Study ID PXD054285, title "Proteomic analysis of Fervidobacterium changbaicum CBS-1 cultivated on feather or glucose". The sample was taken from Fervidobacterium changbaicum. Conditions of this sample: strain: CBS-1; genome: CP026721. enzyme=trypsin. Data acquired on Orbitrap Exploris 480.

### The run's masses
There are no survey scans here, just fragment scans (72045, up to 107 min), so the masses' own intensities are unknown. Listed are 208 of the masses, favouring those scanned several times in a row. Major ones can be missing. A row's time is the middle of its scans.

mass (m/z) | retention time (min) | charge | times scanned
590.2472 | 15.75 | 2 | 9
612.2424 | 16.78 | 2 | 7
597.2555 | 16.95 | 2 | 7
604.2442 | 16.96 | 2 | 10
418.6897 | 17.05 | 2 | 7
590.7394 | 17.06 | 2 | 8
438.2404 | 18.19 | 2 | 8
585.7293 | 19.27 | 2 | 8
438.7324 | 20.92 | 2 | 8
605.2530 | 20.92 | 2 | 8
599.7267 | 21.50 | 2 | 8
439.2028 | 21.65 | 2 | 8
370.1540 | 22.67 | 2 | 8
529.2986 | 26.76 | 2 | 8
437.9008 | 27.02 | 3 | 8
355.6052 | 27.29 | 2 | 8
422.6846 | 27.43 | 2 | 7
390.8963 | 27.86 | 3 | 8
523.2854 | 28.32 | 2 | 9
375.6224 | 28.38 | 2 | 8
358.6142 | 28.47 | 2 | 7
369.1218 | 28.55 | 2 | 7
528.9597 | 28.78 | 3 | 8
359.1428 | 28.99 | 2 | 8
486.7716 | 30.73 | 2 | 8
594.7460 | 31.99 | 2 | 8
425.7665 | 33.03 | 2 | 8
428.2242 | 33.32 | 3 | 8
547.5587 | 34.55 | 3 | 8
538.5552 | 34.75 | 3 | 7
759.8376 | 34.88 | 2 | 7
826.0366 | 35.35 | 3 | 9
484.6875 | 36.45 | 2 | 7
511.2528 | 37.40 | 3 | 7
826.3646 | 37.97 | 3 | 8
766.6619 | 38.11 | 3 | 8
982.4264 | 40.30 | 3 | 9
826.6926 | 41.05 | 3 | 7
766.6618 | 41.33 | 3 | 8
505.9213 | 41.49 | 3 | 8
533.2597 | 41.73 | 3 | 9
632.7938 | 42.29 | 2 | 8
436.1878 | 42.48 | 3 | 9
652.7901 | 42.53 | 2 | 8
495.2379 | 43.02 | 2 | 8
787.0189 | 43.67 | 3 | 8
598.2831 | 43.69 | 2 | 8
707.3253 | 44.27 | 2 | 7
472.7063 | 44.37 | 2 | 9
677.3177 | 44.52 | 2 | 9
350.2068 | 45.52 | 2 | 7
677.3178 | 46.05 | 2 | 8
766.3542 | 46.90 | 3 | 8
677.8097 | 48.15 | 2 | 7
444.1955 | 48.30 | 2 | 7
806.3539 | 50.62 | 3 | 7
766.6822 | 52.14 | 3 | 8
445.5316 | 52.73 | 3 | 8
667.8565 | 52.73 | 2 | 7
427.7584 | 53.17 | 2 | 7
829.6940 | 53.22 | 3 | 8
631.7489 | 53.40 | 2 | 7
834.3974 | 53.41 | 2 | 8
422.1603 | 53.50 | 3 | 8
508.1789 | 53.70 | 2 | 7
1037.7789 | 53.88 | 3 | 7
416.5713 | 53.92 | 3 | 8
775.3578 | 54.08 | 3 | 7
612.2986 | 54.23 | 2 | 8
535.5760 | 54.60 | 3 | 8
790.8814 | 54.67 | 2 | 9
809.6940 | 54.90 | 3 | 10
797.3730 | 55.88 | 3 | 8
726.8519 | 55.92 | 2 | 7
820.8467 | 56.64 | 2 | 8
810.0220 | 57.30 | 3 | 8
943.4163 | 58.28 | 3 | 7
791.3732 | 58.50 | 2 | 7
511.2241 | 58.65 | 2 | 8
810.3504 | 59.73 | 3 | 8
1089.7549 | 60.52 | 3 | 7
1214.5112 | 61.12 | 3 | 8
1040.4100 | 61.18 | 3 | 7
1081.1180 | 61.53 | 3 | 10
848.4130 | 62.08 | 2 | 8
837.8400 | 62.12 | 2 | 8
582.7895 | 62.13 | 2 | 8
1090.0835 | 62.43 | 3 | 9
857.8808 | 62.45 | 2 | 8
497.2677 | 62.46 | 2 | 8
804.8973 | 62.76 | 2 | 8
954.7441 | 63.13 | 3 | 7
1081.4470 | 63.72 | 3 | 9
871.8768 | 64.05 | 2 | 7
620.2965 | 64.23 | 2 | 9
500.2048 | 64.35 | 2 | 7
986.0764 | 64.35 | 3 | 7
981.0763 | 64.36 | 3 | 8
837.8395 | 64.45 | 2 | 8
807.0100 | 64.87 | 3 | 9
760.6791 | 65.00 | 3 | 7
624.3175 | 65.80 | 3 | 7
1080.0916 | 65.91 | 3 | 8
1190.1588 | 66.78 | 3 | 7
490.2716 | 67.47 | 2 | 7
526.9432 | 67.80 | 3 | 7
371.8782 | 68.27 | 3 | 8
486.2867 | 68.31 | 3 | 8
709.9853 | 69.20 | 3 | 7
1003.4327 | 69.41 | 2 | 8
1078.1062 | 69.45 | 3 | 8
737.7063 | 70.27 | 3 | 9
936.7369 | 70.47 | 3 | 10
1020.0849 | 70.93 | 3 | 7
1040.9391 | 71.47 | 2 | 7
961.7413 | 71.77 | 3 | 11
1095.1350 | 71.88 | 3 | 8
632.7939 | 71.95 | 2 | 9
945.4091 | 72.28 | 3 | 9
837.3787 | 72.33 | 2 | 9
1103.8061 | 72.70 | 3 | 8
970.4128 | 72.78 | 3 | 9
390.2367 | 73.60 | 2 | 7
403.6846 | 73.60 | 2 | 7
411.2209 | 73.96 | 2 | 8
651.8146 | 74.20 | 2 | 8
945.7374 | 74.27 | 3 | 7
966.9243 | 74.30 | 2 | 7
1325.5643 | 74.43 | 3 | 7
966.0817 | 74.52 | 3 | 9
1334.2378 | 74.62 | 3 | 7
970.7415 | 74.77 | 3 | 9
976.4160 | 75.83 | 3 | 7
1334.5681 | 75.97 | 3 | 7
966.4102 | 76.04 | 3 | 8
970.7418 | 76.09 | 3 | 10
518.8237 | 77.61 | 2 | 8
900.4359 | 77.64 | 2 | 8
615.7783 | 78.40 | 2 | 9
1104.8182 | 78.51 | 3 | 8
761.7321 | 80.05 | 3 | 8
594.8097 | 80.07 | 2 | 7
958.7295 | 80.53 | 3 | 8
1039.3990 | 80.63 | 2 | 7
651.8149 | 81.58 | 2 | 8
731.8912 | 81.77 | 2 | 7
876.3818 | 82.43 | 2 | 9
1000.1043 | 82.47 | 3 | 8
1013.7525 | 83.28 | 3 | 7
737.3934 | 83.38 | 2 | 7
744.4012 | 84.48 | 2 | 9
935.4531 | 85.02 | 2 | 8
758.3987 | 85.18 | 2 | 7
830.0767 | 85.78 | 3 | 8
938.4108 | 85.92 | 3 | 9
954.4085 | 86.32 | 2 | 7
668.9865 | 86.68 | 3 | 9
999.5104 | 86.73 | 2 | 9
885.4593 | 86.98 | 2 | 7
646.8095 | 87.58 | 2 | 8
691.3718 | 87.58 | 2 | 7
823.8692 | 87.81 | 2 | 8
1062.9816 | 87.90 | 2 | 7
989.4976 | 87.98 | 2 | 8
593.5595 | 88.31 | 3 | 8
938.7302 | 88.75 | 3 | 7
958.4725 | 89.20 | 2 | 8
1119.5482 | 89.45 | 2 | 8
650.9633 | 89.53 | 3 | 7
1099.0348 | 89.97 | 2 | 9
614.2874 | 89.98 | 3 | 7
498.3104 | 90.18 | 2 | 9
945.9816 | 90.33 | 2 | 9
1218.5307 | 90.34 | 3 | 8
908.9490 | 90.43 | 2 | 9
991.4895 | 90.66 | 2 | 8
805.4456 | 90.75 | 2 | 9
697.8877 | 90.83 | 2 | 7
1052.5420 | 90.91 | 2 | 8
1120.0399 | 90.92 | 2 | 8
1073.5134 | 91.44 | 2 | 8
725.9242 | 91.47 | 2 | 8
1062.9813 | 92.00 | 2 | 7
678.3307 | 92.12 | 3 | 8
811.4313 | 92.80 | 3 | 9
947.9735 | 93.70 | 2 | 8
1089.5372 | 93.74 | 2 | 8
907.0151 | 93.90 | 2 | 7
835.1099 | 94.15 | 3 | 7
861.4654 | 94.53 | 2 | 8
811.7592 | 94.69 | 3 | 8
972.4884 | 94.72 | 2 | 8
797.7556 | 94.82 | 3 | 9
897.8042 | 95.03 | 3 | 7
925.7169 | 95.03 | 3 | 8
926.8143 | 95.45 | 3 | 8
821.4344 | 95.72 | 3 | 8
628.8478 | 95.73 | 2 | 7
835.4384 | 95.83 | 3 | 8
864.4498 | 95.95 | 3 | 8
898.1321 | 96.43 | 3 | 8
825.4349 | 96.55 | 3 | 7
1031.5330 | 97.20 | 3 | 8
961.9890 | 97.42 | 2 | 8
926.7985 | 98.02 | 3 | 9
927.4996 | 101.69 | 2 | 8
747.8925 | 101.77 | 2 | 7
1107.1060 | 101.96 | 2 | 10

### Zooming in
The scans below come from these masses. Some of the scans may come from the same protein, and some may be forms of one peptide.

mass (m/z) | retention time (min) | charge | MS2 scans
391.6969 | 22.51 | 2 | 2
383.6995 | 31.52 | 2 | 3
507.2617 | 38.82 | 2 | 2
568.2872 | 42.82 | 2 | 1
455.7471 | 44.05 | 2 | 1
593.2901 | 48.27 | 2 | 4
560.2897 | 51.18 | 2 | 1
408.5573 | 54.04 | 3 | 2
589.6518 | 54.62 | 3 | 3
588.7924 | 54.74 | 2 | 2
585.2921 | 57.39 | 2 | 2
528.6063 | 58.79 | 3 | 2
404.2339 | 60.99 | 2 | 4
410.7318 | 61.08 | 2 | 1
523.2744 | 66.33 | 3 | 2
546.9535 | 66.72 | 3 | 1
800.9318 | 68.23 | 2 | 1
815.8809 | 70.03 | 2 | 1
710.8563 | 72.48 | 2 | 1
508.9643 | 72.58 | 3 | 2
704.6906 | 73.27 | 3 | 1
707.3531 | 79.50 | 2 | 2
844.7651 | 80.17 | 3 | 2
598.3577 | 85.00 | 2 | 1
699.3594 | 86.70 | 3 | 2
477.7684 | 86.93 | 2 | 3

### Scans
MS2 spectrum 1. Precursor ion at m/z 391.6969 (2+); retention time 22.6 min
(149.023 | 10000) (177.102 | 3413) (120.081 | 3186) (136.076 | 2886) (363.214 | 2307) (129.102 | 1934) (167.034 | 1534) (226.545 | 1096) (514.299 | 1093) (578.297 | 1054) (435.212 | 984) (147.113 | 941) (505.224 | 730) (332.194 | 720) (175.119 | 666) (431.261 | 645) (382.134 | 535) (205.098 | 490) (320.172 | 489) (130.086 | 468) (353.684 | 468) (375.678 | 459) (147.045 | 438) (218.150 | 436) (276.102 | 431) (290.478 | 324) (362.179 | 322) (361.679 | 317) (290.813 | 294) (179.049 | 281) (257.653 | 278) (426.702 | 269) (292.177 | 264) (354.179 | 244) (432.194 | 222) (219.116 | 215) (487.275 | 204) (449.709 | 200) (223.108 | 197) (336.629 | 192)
Likeliest peptide: GFM[Oxidation]VNAK
How sure: strong
Marked peaks:
- y1, 147.11
- y2, 218.15
- y3, 332.19
- y4, 431.26
- y5, 578.30
- b2, 205.10
- y1-H2O, 129.10
- y1-NH3, 130.09
- y5-CH4SO, 514.30
- a2, 177.10
- int M[Oxidation]VNA, 432.19
- immonium F, 120.08

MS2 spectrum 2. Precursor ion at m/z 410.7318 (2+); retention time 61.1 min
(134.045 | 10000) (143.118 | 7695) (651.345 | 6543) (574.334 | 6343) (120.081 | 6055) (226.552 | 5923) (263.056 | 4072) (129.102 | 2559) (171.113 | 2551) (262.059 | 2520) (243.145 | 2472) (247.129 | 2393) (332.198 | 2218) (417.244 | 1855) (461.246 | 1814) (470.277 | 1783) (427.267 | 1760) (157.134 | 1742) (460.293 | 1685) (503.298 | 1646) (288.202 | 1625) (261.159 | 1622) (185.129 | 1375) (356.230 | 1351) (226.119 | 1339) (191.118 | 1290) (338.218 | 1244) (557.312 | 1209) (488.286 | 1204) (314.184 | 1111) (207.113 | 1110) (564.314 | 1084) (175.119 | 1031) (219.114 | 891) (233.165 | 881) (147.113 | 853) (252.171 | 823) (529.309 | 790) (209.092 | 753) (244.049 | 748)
Likeliest peptide: NKLFALD
How sure: very strong
Marked peaks:
- y1, 134.05
- y2, 247.13
- b2, 243.15
- b3, 356.23
- b4, 503.30
- b5, 574.33
- b2-NH3, 226.12
- b3-H2O, 338.22
- b5-NH3, 557.31
- int LFA, 332.20
- int KLFA, 460.29
- immonium F, 120.08

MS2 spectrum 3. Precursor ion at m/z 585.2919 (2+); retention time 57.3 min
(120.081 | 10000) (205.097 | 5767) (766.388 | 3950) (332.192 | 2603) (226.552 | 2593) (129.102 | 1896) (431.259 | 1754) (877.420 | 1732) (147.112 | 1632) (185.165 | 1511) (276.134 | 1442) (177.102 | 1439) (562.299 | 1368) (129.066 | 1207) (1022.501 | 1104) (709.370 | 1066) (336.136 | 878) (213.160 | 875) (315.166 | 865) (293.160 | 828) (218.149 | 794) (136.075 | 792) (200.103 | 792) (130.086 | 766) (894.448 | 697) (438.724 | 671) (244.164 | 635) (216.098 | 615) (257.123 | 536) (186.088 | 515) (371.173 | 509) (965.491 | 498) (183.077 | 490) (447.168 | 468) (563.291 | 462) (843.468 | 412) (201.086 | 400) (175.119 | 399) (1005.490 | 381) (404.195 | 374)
Against scan 1, the neutral mass is about 387.19 Da heavier. Recurring here: that scan's y1, y2, y3 and y4. Moved by the same mass: that scan's y5 to 965.49 (y9 here).
Likeliest peptide: FGAQGFMVNAK
How sure: very strong
Marked peaks:
- y1, 147.11
- y2, 218.15
- y3, 332.19
- y4, 431.26
- y5, 562.30
- y6, 709.37
- y7, 766.39
- y8, 894.45
- y9, 965.49
- y10, 1022.50
- b2, 205.10
- b3, 276.13
- b4, 404.20
- y1-H2O, 129.10
- y1-NH3, 130.09
- y3-NH3, 315.17
- y8-NH3, 877.42
- a2, 177.10
- int GA, 129.07
- int QG, 186.09
- int AQ, 200.10
- int GAQ, 257.12
- int GFM, 336.14
- immonium F, 120.08

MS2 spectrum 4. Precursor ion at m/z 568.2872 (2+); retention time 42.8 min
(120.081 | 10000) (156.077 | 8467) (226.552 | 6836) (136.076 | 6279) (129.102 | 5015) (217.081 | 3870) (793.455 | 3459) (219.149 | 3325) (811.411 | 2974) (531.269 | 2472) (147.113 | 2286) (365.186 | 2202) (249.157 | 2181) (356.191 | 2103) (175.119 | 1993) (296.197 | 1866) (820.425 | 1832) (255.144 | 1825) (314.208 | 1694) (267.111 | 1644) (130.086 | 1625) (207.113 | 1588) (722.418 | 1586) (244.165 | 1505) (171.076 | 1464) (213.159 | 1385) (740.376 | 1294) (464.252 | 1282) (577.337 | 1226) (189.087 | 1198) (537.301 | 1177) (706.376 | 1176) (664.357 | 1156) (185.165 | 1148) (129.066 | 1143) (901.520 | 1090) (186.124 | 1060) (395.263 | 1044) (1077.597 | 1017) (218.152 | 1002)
Likeliest peptide: TDVNELVM[Oxidation]AK
How sure: very strong
Marked peaks:
- y1, 147.11
- y2, 218.15
- y3, 365.19
- y4, 464.25
- y5, 577.34
- y6, 706.38
- y7, 820.43
- b2, 217.08
- y1-H2O, 129.10
- y1-NH3, 130.09
- a2, 189.09
Probably co-isolated: FVEHINAVAGKYNIK, 3+, precursor 568.31. Ions: y4 537.30, y6 722.42, b6 740.38, y7 793.46, b7 811.41, y10 1077.60

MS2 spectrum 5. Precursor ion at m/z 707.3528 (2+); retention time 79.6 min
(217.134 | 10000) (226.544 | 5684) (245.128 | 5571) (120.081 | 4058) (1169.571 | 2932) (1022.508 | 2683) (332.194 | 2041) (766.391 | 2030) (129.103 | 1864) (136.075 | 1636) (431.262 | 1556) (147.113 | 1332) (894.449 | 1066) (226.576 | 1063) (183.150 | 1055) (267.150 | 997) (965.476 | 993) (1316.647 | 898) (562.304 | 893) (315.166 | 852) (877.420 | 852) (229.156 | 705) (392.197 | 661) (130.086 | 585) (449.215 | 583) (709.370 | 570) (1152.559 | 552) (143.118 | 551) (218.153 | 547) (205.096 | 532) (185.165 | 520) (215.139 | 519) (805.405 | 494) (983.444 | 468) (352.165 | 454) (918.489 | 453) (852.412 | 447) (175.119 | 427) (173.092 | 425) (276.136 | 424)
Compared with scan 3, this peptide measures about 244.12 Da heavier. The peaks in common include scan 3's y2, y3, y4, y5, y6, y7, y8 and y10. Shifted by that mass: scan 3's b2 to 449.22 (b4 here).
Likeliest peptide: PFFGAQGFMVNAK
How sure: very strong
Marked peaks:
- y1, 147.11
- y2, 218.15
- y3, 332.19
- y4, 431.26
- y5, 562.30
- y6, 709.37
- y7, 766.39
- y8, 894.45
- y10, 1022.51
- y11, 1169.57
- y12, 1316.65
- b2, 245.13
- b3, 392.20
- b4, 449.22
- b8, 852.41
- b9, 983.44
- y1-H2O, 129.10
- y1-NH3, 130.09
- y3-NH3, 315.17
- y8-NH3, 877.42
- y11-NH3, 1152.56
- a2, 217.13
- int FG, 205.10
- int FGA, 276.14
- int FFG, 352.17
- immonium F, 120.08

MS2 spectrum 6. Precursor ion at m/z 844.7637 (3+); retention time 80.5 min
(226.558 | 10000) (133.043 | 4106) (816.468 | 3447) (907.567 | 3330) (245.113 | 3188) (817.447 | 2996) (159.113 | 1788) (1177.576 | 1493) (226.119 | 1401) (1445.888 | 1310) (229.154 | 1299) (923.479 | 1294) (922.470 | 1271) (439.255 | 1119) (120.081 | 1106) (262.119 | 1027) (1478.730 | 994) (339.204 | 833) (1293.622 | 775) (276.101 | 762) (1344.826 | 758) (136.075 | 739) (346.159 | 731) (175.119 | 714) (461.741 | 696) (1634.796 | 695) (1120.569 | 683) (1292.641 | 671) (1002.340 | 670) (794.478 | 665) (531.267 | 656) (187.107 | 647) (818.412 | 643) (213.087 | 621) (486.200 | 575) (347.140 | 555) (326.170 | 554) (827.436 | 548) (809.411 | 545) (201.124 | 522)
Likeliest peptide: SVC[Carbamidomethyl]PDLLIGVSVDGPTPDVHEAVR
How sure: strong
Marked peaks:
- y1, 175.12
- y8, 922.47
- y8^2+, 461.74
- y10, 1120.57
- y11, 1177.58
- y12, 1292.64
- y14, 1478.73
- y16, 1634.80
- b2, 187.11
- b3, 347.14
- y16-NH3^2+, 809.41
- a2, 159.11
- immonium C(cam), 133.04
- y8 isotope, 923.48

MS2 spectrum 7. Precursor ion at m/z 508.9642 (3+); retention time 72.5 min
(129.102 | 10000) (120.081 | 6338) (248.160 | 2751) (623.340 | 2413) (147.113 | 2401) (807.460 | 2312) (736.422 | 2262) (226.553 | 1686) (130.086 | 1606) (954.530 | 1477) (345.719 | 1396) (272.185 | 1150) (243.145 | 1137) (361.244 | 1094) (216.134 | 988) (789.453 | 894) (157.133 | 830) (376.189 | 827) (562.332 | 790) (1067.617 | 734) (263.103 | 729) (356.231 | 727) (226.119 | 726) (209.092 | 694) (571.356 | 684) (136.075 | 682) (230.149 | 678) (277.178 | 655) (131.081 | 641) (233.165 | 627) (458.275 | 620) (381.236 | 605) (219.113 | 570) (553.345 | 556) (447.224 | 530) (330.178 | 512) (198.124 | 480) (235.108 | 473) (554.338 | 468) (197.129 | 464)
Likeliest peptide: SKNKLFALDFLTK
How sure: very strong
Marked peaks:
- y1, 147.11
- y2, 248.16
- y3, 361.24
- y5, 623.34
- y6, 736.42
- y7, 807.46
- y8, 954.53
- y9, 1067.62
- b2, 216.13
- b3, 330.18
- b4, 458.28
- b5, 571.36
- y1-H2O, 129.10
- y1-NH3, 130.09
- y2-H2O, 230.15
- b2-H2O, 198.12
- b5-H2O, 553.35
- b5-H2O^2+, 277.18
- int FA, 219.11
- int DF-CO, 235.11
- int KN, 243.15
- int DF, 263.10
- int NKL, 356.23
- int LDF, 376.19
- int FALD, 447.22
- immonium F, 120.08

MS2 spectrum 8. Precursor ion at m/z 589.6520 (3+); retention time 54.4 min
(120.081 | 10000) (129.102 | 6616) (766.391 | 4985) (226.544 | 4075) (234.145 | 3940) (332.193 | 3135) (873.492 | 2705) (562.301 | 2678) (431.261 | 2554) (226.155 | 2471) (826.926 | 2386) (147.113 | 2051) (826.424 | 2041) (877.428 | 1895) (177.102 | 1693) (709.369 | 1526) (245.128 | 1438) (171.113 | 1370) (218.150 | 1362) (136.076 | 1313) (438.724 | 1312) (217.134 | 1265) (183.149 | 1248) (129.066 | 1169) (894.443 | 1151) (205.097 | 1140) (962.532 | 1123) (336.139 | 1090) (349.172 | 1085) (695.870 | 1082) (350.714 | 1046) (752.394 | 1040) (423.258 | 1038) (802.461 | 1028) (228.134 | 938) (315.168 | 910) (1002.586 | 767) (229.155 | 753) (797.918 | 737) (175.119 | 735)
Compared with scan 5, the neutral mass is about 353.24 Da heavier. Shared peaks include that scan's y1, y2, y3, y4, y5, y6, y7 and y8. Shifted by that mass: scan 5's b4 to 802.46 (b7 here).
Likeliest peptide: KPKPFFGAQGFMVNAK
How sure: very strong
Marked peaks:
- y1, 147.11
- y2, 218.15
- y3, 332.19
- y4, 431.26
- y5, 562.30
- y6, 709.37
- y7, 766.39
- y8, 894.44
- b2, 226.16
- b7, 802.46
- b8, 873.49
- y1-H2O, 129.10
- y3-NH3, 315.17
- y8-NH3, 877.43
- int GA, 129.07
- int FG-CO, 177.10
- int FG, 205.10
- int PF-CO, 217.13
- int PF, 245.13
- int GFM, 336.14
- immonium F, 120.08

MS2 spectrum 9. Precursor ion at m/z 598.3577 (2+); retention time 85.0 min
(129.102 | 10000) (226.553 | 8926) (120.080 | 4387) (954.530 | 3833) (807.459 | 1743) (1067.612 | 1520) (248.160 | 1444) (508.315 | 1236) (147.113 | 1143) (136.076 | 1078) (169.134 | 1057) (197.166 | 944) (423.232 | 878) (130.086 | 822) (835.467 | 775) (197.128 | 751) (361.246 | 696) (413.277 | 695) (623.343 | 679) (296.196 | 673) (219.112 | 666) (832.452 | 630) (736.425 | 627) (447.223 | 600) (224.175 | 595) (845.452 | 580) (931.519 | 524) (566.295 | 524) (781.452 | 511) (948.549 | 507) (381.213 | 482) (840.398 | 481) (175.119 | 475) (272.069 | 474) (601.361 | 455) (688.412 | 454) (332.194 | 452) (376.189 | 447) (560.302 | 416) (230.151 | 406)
Relative to scan 7, this peptide measures about 329.17 Da lighter. Recurring here: scan 7's y1, y2, y3, y5, y6, y7, y8 and y9.
Likeliest peptide: KLFALDFLTK
How sure: very strong
Marked peaks:
- y1, 147.11
- y2, 248.16
- y3, 361.25
- y4, 508.32
- y5, 623.34
- y6, 736.43
- y7, 807.46
- y8, 954.53
- y9, 1067.61
- b6, 688.41
- b7, 835.47
- b8, 948.55
- y1-H2O, 129.10
- y1-NH3, 130.09
- y2-H2O, 230.15
- b2-H2O, 224.18
- b8-NH3, 931.52
- int LFA, 332.19
- int LDF, 376.19
- int FALD, 447.22
- immonium F, 120.08

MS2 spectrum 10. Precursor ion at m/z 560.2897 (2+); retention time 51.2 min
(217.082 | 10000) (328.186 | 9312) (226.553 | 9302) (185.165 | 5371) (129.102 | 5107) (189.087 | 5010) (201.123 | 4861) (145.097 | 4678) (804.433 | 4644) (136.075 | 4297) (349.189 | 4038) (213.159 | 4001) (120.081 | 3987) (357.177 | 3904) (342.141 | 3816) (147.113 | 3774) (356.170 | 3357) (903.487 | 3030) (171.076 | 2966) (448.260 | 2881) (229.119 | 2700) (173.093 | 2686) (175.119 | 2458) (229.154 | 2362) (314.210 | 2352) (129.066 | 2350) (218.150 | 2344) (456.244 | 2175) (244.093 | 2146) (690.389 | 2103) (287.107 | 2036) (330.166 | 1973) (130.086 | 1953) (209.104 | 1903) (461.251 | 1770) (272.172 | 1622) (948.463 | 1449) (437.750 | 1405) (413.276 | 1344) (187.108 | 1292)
Against scan 4, this peptide measures about 15.99 Da lighter. The peaks in common include that scan's b2, y1 and y2. Moved by the same mass: that scan's y3 to 349.19, y4 to 448.26, y6 to 690.39, y7 to 804.43.
Likeliest peptide: TDVNELVMAK
How sure: very strong
Marked peaks:
- y1, 147.11
- y2, 218.15
- y3, 349.19
- y4, 448.26
- y6, 690.39
- y7, 804.43
- y8, 903.49
- b2, 217.08
- y1-H2O, 129.10
- y1-NH3, 130.09
- y2-NH3, 201.12
- a2, 189.09
- int NEL, 357.18
- int VNEL, 456.24

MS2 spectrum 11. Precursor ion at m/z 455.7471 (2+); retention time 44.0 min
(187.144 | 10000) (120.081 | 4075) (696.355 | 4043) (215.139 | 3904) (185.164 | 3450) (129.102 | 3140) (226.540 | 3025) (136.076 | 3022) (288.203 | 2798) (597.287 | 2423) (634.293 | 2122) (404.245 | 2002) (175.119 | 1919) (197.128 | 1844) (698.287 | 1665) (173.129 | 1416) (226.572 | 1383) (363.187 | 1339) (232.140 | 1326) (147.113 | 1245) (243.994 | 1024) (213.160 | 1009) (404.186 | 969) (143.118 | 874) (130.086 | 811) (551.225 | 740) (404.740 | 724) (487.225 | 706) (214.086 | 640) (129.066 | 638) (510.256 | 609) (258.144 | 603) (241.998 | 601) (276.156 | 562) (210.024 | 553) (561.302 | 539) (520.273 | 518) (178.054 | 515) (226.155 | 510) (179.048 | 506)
Likeliest peptide: TLVSFSEK
How sure: very strong
Marked peaks:
- y1, 147.11
- y2, 276.16
- y3, 363.19
- y4, 510.26
- y5, 597.29
- y6, 696.36
- b2, 215.14
- y1-H2O, 129.10
- y1-NH3, 130.09
- y2-H2O, 258.14
- b2-H2O, 197.13
- a2, 187.14
- int LV-CO, 185.16
- int LV, 213.16
- immonium F, 120.08

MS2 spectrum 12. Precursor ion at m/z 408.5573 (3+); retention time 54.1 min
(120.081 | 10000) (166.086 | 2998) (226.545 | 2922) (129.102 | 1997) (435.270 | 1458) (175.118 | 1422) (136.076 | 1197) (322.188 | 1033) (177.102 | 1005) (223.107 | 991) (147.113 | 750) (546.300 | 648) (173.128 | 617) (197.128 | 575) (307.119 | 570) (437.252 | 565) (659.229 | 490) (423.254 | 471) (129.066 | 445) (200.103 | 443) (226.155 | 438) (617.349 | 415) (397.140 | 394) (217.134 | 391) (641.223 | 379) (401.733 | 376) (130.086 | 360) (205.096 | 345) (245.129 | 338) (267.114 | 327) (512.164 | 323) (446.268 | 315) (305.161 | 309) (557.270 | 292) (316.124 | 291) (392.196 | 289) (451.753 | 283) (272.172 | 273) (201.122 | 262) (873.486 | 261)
Against scan 8, this peptide measures about 543.28 Da lighter. Shared peaks include scan 8's b2. Shifted by that mass: that scan's y6 to 166.09 (y1 here), y7 to 223.11 (y2 here).
Likeliest peptide: KPKPFFGAQGF
How sure: very strong
Marked peaks:
- y1, 166.09
- y2, 223.11
- b2, 226.16
- b7^2+, 401.73
- b8^2+, 437.25
- y2-H2O, 205.10
- int GA, 129.07
- int AQ, 200.10
- int PF-CO, 217.13
- int PF, 245.13
- int PFF, 392.20
- immonium F, 120.08

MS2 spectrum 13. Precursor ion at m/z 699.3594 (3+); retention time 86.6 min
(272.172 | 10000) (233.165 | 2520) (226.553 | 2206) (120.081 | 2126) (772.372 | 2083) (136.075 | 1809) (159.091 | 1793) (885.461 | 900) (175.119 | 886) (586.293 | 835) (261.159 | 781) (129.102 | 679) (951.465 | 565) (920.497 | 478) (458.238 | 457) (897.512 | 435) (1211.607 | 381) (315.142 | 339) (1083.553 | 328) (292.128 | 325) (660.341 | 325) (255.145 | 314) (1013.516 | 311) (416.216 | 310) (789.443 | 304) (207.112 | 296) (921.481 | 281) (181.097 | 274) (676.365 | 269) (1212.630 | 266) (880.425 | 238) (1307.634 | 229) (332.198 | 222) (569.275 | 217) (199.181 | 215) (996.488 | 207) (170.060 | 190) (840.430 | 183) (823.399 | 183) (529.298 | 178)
Likeliest peptide: FIATKDIMYQIWQADPR
How sure: very strong
Marked peaks:
- y1, 175.12
- y2, 272.17
- y4, 458.24
- y5, 586.29
- y6, 772.37
- y7, 885.46
- y8, 1013.52
- y10, 1307.63
- b2, 261.16
- b3, 332.20
- b6, 676.37
- b7, 789.44
- b8, 920.50
- b9, 1083.55
- b10, 1211.61
- y2-NH3, 255.15
- y5-NH3, 569.28
- y8-NH3, 996.49
- y13-H2O^2+, 823.40
- a2, 233.17
- int YQ, 292.13
- int WQ, 315.14
- int ATKD, 416.22
- immonium F, 120.08
- immonium Y, 136.08
- immonium W, 159.09

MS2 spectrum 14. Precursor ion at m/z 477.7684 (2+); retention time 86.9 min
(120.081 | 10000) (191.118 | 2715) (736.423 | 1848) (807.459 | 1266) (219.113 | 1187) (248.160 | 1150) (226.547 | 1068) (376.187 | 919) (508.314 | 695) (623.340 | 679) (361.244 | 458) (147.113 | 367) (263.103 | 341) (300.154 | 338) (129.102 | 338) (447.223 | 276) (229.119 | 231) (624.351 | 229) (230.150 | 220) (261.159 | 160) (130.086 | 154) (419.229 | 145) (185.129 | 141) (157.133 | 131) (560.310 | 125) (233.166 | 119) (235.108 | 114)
Compared with scan 9, this peptide measures about 241.18 Da lighter. Shared peaks include scan 9's y1, y2, y3, y4, y5, y6 and y7. Moved by the same mass: scan 9's b6 to 447.22 (b4 here).
Likeliest peptide: FALDFLTK
How sure: very strong
Marked peaks:
- y1, 147.11
- y2, 248.16
- y3, 361.24
- y4, 508.31
- y5, 623.34
- y6, 736.42
- y7, 807.46
- b2, 219.11
- b4, 447.22
- y1-H2O, 129.10
- y1-NH3, 130.09
- y2-H2O, 230.15
- a2, 191.12
- a4, 419.23
- int AL-CO, 157.13
- int AL, 185.13
- int LD, 229.12
- int FL-CO, 233.17
- int DF-CO, 235.11
- int FL, 261.16
- int DF, 263.10
- int ALD, 300.15
- int LDF, 376.19
- immonium F, 120.08

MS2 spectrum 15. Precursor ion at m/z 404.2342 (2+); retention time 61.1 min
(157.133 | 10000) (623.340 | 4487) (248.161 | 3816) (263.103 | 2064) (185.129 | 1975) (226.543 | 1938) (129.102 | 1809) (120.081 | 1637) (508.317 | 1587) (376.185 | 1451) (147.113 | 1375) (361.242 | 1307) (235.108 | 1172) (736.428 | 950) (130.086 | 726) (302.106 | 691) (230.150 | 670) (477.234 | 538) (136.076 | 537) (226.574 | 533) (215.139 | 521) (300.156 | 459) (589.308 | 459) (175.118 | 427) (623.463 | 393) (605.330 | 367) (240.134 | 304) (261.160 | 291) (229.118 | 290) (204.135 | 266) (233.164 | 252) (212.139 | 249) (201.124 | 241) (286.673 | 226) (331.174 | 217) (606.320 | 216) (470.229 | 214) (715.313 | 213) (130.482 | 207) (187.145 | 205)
Relative to scan 14, the neutral mass is about 147.07 Da lighter. Shared peaks include scan 14's y1, y2, y3, y4, y5 and y6. Shifted by that mass: scan 14's b4 to 300.16 (b3 here).
Likeliest peptide: ALDFLTK
How sure: very strong
Marked peaks:
- y1, 147.11
- y2, 248.16
- y3, 361.24
- y4, 508.32
- y5, 623.34
- y6, 736.43
- b2, 185.13
- b3, 300.16
- y1-H2O, 129.10
- y1-NH3, 130.09
- y2-H2O, 230.15
- y5-H2O, 605.33
- y5-NH3, 606.32
- a2, 157.13
- int LT-CO, 187.15
- int LD-CO, 201.12
- int LT, 215.14
- int LD, 229.12
- int FL-CO, 233.16
- int DF-CO, 235.11
- int FL, 261.16
- int DF, 263.10
- int LDF, 376.19
- int DFLT, 477.23
- immonium F, 120.08

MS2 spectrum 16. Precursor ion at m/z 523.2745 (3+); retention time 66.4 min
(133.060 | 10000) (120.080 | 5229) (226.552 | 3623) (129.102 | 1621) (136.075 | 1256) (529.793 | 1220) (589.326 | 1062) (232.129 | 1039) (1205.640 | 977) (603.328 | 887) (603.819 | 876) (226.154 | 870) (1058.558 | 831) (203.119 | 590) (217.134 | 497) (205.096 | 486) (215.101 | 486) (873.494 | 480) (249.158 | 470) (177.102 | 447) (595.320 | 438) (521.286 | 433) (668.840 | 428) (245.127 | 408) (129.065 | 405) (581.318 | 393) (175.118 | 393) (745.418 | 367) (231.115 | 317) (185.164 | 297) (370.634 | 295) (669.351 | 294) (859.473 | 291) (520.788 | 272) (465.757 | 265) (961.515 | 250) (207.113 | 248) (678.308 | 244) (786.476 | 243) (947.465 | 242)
Compared with scan 8, this peptide measures about 199.13 Da lighter. Shared peaks include that scan's b2 and b8. Shifted by that mass: that scan's y3 to 133.06 (y1 here), y4 to 232.13 (y2 here).
Likeliest peptide: KPKPFFGAQGFMVN
How sure: strong
Marked peaks:
- y1, 133.06
- y2, 232.13
- b2, 226.15
- b8, 873.49
- b10, 1058.56
- b10^2+, 529.79
- b11, 1205.64
- b11^2+, 603.33
- b12^2+, 668.84
- y2-NH3, 215.10
- b10-H2O^2+, 520.79
- b10-NH3^2+, 521.29
- int GA, 129.07
- int FG-CO, 177.10
- int MV-CO, 203.12
- int FG, 205.10
- int PF-CO, 217.13
- int MV, 231.12
- int PF, 245.13
- immonium F, 120.08

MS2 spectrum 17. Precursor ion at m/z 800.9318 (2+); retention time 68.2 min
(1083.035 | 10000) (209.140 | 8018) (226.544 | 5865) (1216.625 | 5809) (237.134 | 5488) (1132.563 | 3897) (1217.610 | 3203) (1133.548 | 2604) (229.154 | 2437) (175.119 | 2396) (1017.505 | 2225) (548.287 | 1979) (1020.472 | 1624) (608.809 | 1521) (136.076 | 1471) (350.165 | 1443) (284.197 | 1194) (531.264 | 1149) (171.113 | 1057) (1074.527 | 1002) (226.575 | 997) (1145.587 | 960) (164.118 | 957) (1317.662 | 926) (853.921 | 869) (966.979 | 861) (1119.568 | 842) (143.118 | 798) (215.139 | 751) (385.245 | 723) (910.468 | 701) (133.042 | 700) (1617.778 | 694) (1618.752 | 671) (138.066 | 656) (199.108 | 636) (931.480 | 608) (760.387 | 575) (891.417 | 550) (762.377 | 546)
Likeliest peptide: GLLTPTSEQIESVAR
How sure: strong
Marked peaks:
- y1, 175.12
- y8, 931.48
- y10, 1119.57
- y11, 1216.63
- y11^2+, 608.81
- y12, 1317.66
- b2, 171.11
- b3, 284.20
- b4, 385.25
- a2, 143.12

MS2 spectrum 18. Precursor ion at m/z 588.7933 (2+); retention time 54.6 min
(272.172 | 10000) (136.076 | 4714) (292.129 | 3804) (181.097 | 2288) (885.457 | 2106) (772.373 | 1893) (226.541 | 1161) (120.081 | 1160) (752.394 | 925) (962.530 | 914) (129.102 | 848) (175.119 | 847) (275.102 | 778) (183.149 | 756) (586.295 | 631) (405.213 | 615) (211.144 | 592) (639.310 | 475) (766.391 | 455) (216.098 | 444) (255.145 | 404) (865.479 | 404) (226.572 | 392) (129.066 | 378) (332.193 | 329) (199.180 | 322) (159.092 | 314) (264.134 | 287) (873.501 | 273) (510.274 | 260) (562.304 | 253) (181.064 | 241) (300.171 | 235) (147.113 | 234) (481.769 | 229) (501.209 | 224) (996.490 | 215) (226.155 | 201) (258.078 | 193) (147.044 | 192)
Compared with scan 13, this peptide measures about 919.48 Da lighter. Recurring here: that scan's y1, y2, y5, y6 and y7. Moved by the same mass: scan 13's b10 to 292.13 (b2 here).
Likeliest peptide: YQIWQADPR
How sure: very strong
Marked peaks:
- y1, 175.12
- y2, 272.17
- y5, 586.30
- y6, 772.37
- y7, 885.46
- b2, 292.13
- b3, 405.21
- y2-NH3, 255.15
- y8-NH3, 996.49
- b2-NH3, 275.10
- a2, 264.13
- int IW, 300.17
- int WQAD, 501.21
- immonium Y, 136.08
- immonium W, 159.09

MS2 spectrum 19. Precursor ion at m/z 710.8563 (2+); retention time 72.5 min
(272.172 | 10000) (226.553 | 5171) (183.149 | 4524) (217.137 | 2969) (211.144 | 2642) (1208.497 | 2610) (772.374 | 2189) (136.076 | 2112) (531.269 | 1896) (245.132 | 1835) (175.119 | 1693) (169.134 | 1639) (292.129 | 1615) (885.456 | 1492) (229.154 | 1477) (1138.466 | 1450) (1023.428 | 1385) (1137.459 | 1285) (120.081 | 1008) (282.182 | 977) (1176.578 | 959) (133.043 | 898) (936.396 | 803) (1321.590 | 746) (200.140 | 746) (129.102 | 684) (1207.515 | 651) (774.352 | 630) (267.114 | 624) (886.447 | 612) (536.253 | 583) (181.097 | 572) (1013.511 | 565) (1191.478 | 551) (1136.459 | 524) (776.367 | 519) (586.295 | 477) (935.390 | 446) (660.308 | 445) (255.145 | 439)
Relative to scan 18, the neutral mass is about 244.13 Da heavier. The peaks in common include that scan's y1, y2, y5, y6 and y7. Moved by the same mass: scan 18's b2 to 536.25 (b4 here).
Likeliest peptide: IMYQIWQADPR
How sure: very strong
Marked peaks:
- y1, 175.12
- y2, 272.17
- y5, 586.30
- y6, 772.37
- y7, 885.46
- y8, 1013.51
- y9, 1176.58
- b2, 245.13
- b4, 536.25
- y2-NH3, 255.15
- a2, 217.14
- int YQ, 292.13
- immonium Y, 136.08

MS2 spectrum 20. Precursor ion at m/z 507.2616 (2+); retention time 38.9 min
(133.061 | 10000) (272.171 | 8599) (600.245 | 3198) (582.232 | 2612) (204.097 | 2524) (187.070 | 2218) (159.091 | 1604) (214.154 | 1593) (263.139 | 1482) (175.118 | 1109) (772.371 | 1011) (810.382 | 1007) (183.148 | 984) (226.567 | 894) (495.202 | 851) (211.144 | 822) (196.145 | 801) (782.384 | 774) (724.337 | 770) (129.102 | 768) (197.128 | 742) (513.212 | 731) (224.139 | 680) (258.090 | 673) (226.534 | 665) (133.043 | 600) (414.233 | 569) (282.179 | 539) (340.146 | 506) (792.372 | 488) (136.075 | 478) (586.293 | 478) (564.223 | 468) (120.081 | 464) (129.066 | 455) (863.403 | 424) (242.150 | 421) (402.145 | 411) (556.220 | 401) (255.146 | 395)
Relative to scan 18, the neutral mass is about 163.06 Da lighter. Shared peaks include scan 18's y1, y2, y5 and y6. Shifted by that mass: that scan's b3 to 242.15 (b2 here).
Likeliest peptide: QIWQADPR
How sure: very strong
Marked peaks:
- y1, 175.12
- y2, 272.17
- y5, 586.29
- y6, 772.37
- b2, 242.15
- y2-NH3, 255.15
- b2-H2O, 224.14
- b6-H2O, 724.34
- a2, 214.15
- immonium W, 159.09

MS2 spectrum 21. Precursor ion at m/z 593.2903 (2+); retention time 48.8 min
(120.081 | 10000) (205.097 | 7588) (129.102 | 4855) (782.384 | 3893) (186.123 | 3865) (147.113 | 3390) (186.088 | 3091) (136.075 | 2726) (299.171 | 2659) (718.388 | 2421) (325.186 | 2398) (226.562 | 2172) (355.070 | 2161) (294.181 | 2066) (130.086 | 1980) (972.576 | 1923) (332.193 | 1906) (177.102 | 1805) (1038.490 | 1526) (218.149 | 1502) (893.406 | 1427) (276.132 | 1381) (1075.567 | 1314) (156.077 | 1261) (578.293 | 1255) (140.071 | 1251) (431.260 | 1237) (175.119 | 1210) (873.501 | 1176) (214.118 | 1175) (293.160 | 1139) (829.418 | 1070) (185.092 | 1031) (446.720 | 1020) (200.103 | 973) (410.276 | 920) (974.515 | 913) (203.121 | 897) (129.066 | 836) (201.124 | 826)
Relative to scan 3, this peptide measures about 16.00 Da heavier. The peaks in common include scan 3's b2, b3, y1, y2, y3 and y4. Moved by the same mass: scan 3's y5 to 578.29, y7 to 782.38, y10 to 1038.49.
Likeliest peptide: FGAQGFM[Oxidation]VNAK
How sure: very strong
Marked peaks:
- y1, 147.11
- y2, 218.15
- y3, 332.19
- y4, 431.26
- y5, 578.29
- y7, 782.38
- y10, 1038.49
- b2, 205.10
- b3, 276.13
- y1-H2O, 129.10
- y1-NH3, 130.09
- y2-NH3, 201.12
- y7-CH4SO, 718.39
- y8-NH3, 893.41
- a2, 177.10
- int GA, 129.07
- int QG, 186.09
- int VN-CO, 186.12
- int AQ, 200.10
- int VN, 214.12
- immonium F, 120.08

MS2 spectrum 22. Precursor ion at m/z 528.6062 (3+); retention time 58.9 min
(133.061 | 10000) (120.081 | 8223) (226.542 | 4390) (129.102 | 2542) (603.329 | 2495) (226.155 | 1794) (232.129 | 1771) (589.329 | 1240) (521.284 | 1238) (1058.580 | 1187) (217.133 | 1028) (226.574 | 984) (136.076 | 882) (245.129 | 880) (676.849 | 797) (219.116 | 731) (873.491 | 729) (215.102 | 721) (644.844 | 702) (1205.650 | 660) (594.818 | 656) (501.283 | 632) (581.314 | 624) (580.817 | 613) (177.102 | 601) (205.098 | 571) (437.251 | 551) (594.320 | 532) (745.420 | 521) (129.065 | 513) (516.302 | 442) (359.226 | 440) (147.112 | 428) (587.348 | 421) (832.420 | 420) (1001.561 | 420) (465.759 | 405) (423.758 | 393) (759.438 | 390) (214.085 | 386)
Compared with scan 16, the neutral mass is about 16.00 Da heavier. The peaks in common include scan 16's b2, b8, b10, b11, b11^2+, y1 and y2. Moved by the same mass, divided by the ion's charge: that scan's b12^2+ to 676.85.
Likeliest peptide: KPKPFFGAQGFM[Oxidation]VN
How sure: very strong
Marked peaks:
- y1, 133.06
- y2, 232.13
- b2, 226.16
- b8, 873.49
- b8^2+, 437.25
- b9, 1001.56
- b9^2+, 501.28
- b10, 1058.58
- b11, 1205.65
- b11^2+, 603.33
- b12^2+, 676.85
- y2-NH3, 215.10
- b10-NH3^2+, 521.28
- b11-H2O^2+, 594.32
- b11-NH3^2+, 594.82
- int GA, 129.07
- int FG-CO, 177.10
- int FG, 205.10
- int PF-CO, 217.13
- int PF, 245.13
- immonium F, 120.08

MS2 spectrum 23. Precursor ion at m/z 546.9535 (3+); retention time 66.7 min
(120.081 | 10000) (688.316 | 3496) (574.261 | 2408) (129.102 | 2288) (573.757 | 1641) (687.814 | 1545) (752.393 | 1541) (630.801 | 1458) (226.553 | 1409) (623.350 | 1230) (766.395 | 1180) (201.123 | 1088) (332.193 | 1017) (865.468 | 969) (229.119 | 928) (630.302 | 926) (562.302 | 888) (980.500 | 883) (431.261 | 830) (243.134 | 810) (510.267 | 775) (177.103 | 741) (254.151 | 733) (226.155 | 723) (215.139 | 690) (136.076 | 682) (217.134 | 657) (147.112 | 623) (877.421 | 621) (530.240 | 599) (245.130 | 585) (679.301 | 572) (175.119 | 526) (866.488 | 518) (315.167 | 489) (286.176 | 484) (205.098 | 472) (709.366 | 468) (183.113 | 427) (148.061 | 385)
Against scan 8, this peptide measures about 128.10 Da lighter. Recurring here: that scan's y1, y3, y4, y5, y6 and y7.
Likeliest peptide: PKPFFGAQGFMVNAK
How sure: very strong
Marked peaks:
- y1, 147.11
- y3, 332.19
- y4, 431.26
- y5, 562.30
- y6, 709.37
- y7, 766.40
- b2, 226.16
- y1-H2O, 129.10
- y2-NH3, 201.12
- y3-NH3, 315.17
- y8-NH3, 877.42
- immonium F, 120.08

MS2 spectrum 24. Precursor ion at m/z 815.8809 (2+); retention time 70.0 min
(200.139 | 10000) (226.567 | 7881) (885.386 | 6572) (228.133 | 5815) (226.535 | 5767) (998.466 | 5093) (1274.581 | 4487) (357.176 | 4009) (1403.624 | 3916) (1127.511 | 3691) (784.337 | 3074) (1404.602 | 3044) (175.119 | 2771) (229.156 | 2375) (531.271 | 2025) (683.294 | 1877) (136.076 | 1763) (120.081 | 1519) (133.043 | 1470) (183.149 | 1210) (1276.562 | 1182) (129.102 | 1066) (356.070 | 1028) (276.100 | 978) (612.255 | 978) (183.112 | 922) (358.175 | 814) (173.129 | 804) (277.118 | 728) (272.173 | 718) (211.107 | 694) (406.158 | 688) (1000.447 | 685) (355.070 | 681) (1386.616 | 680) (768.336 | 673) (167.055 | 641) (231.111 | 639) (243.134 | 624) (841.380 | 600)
Likeliest peptide: NIEFEITTAC[Carbamidomethyl]NYR
How sure: very strong
Marked peaks:
- y1, 175.12
- y4, 612.26
- y5, 683.29
- y6, 784.34
- y7, 885.39
- y8, 998.47
- y9, 1127.51
- y10, 1274.58
- y11, 1403.62
- b2, 228.13
- b3, 357.18
- b2-NH3, 211.11
- a2, 200.14
- int IE, 243.13
- int EF, 277.12
- int EFE, 406.16
- immonium F, 120.08
- immonium C(cam), 133.04
- immonium Y, 136.08

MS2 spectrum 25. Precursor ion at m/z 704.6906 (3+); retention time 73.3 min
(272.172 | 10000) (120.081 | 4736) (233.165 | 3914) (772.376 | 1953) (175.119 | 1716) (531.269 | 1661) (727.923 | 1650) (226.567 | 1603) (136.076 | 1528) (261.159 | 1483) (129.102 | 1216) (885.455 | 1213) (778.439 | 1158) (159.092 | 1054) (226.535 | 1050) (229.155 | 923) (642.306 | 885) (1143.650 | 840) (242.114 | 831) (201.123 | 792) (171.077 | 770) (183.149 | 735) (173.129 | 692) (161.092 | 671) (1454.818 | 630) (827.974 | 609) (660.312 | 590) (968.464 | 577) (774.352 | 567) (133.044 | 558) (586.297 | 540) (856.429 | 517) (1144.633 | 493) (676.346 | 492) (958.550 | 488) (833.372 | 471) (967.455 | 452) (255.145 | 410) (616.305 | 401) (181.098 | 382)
Compared with scan 13, the neutral mass is about 15.99 Da heavier. The peaks in common include that scan's b2, y1, y2, y5, y6 and y7.
Likeliest peptide: FIATKDIM[Oxidation]YQIWQADPR
How sure: strong
Marked peaks:
- y1, 175.12
- y2, 272.17
- y5, 586.30
- y6, 772.38
- y7, 885.46
- b2, 261.16
- y2-NH3, 255.15
- a2, 233.17
- immonium F, 120.08
- immonium Y, 136.08
- immonium W, 159.09

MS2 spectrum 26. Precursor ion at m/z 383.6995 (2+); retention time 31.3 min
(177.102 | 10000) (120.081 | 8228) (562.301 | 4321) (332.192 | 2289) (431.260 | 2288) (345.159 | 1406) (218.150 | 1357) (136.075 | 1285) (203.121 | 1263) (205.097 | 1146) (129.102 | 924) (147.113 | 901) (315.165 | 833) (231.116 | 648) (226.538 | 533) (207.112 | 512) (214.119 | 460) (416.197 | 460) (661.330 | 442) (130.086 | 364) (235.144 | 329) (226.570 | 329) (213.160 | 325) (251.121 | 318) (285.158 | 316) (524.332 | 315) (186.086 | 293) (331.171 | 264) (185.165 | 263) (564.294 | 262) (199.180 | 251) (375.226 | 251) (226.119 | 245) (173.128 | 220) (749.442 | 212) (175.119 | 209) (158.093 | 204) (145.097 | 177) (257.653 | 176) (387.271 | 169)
Compared with scan 1, the neutral mass is about 15.99 Da lighter. Shared peaks include that scan's b2, y1, y2, y3 and y4. Moved by the same mass: that scan's y5 to 562.30.
Likeliest peptide: GFMVNAK
How sure: very strong
Marked peaks:
- y1, 147.11
- y2, 218.15
- y3, 332.19
- y4, 431.26
- y5, 562.30
- b2, 205.10
- y1-H2O, 129.10
- y1-NH3, 130.09
- y3-NH3, 315.17
- a2, 177.10
- int NA-CO, 158.09
- int NA, 186.09
- int MV-CO, 203.12
- int VN, 214.12
- int MV, 231.12
- int VNA, 285.16
- int MVN, 345.16
- int MVNA, 416.20
- immonium F, 120.08

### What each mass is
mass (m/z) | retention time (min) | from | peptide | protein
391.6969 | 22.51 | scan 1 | GFM[Oxidation]VNAK | Maltose ABC transporter substrate-binding protein (A0ABX5QQG3)
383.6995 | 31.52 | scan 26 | GFMVNAK | Maltose ABC transporter substrate-binding protein (A0ABX5QQG3)
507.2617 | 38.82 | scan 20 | QIWQADPR | Maltose ABC transporter substrate-binding protein (A0ABX5QQG3)
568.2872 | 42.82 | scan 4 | TDVNELVM[Oxidation]AK | Maltose ABC transporter substrate-binding protein (A0ABX5QQG3)
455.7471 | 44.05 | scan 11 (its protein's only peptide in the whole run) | TLVSFSEK | Motility protein A (A0ABX5QT62) (rests on one peptide)
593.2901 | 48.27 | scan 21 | FGAQGFM[Oxidation]VNAK | Maltose ABC transporter substrate-binding protein (A0ABX5QQG3)
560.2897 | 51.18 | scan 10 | TDVNELVMAK | Maltose ABC transporter substrate-binding protein (A0ABX5QQG3)
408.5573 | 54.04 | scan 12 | KPKPFFGAQGF | Maltose ABC transporter substrate-binding protein (A0ABX5QQG3)
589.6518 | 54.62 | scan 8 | KPKPFFGAQGFMVNAK | Maltose ABC transporter substrate-binding protein (A0ABX5QQG3)
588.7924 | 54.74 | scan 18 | YQIWQADPR | Maltose ABC transporter substrate-binding protein (A0ABX5QQG3)
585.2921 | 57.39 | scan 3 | FGAQGFMVNAK | Maltose ABC transporter substrate-binding protein (A0ABX5QQG3)
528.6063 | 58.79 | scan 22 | KPKPFFGAQGFM[Oxidation]VN | Maltose ABC transporter substrate-binding protein (A0ABX5QQG3)
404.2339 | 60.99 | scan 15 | ALDFLTK | Maltose ABC transporter substrate-binding protein (A0ABX5QQG3)
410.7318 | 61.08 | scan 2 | NKLFALD | Maltose ABC transporter substrate-binding protein (A0ABX5QQG3)
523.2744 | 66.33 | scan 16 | KPKPFFGAQGFMVN | Maltose ABC transporter substrate-binding protein (A0ABX5QQG3)
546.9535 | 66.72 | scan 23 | PKPFFGAQGFMVNAK | Maltose ABC transporter substrate-binding protein (A0ABX5QQG3)
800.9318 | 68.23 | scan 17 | GLLTPTSEQIESVAR | Radical SAM protein (A0ABX5QV52)
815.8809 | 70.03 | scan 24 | NIEFEITTAC[Carbamidomethyl]NYR | Radical SAM protein (A0ABX5QV52)
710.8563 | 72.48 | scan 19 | IMYQIWQADPR | Maltose ABC transporter substrate-binding protein (A0ABX5QQG3)
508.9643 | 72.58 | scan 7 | SKNKLFALDFLTK | Maltose ABC transporter substrate-binding protein (A0ABX5QQG3)
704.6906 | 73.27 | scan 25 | FIATKDIM[Oxidation]YQIWQADPR | Maltose ABC transporter substrate-binding protein (A0ABX5QQG3)
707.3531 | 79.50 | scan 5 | PFFGAQGFMVNAK | Maltose ABC transporter substrate-binding protein (A0ABX5QQG3)
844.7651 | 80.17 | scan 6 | SVC[Carbamidomethyl]PDLLIGVSVDGPTPDVHEAVR | Radical SAM protein (A0ABX5QV52)
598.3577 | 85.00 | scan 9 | KLFALDFLTK | Maltose ABC transporter substrate-binding protein (A0ABX5QQG3)
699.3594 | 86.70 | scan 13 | FIATKDIMYQIWQADPR | Maltose ABC transporter substrate-binding protein (A0ABX5QQG3)
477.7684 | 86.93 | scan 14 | FALDFLTK | Maltose ABC transporter substrate-binding protein (A0ABX5QQG3)

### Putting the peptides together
- Scans 1, 2, 3, 4, 5, 7, 8, 9, 10, 12, 13, 14, 15, 16, 18, 19, 20, 21, 22, 23, 25 and 26: 17 peptides of Maltose ABC transporter substrate-binding protein (CBS1_02385, A0ABX5QQG3). These scans cover residues 275-320 and 325-334 of its 395 residues.
- Scans 6, 17 and 24: 3 peptides of Radical SAM protein (CBS1_03505, A0ABX5QV52). These scans cover residues 10-22, 104-127 and 193-207 of its 316 residues.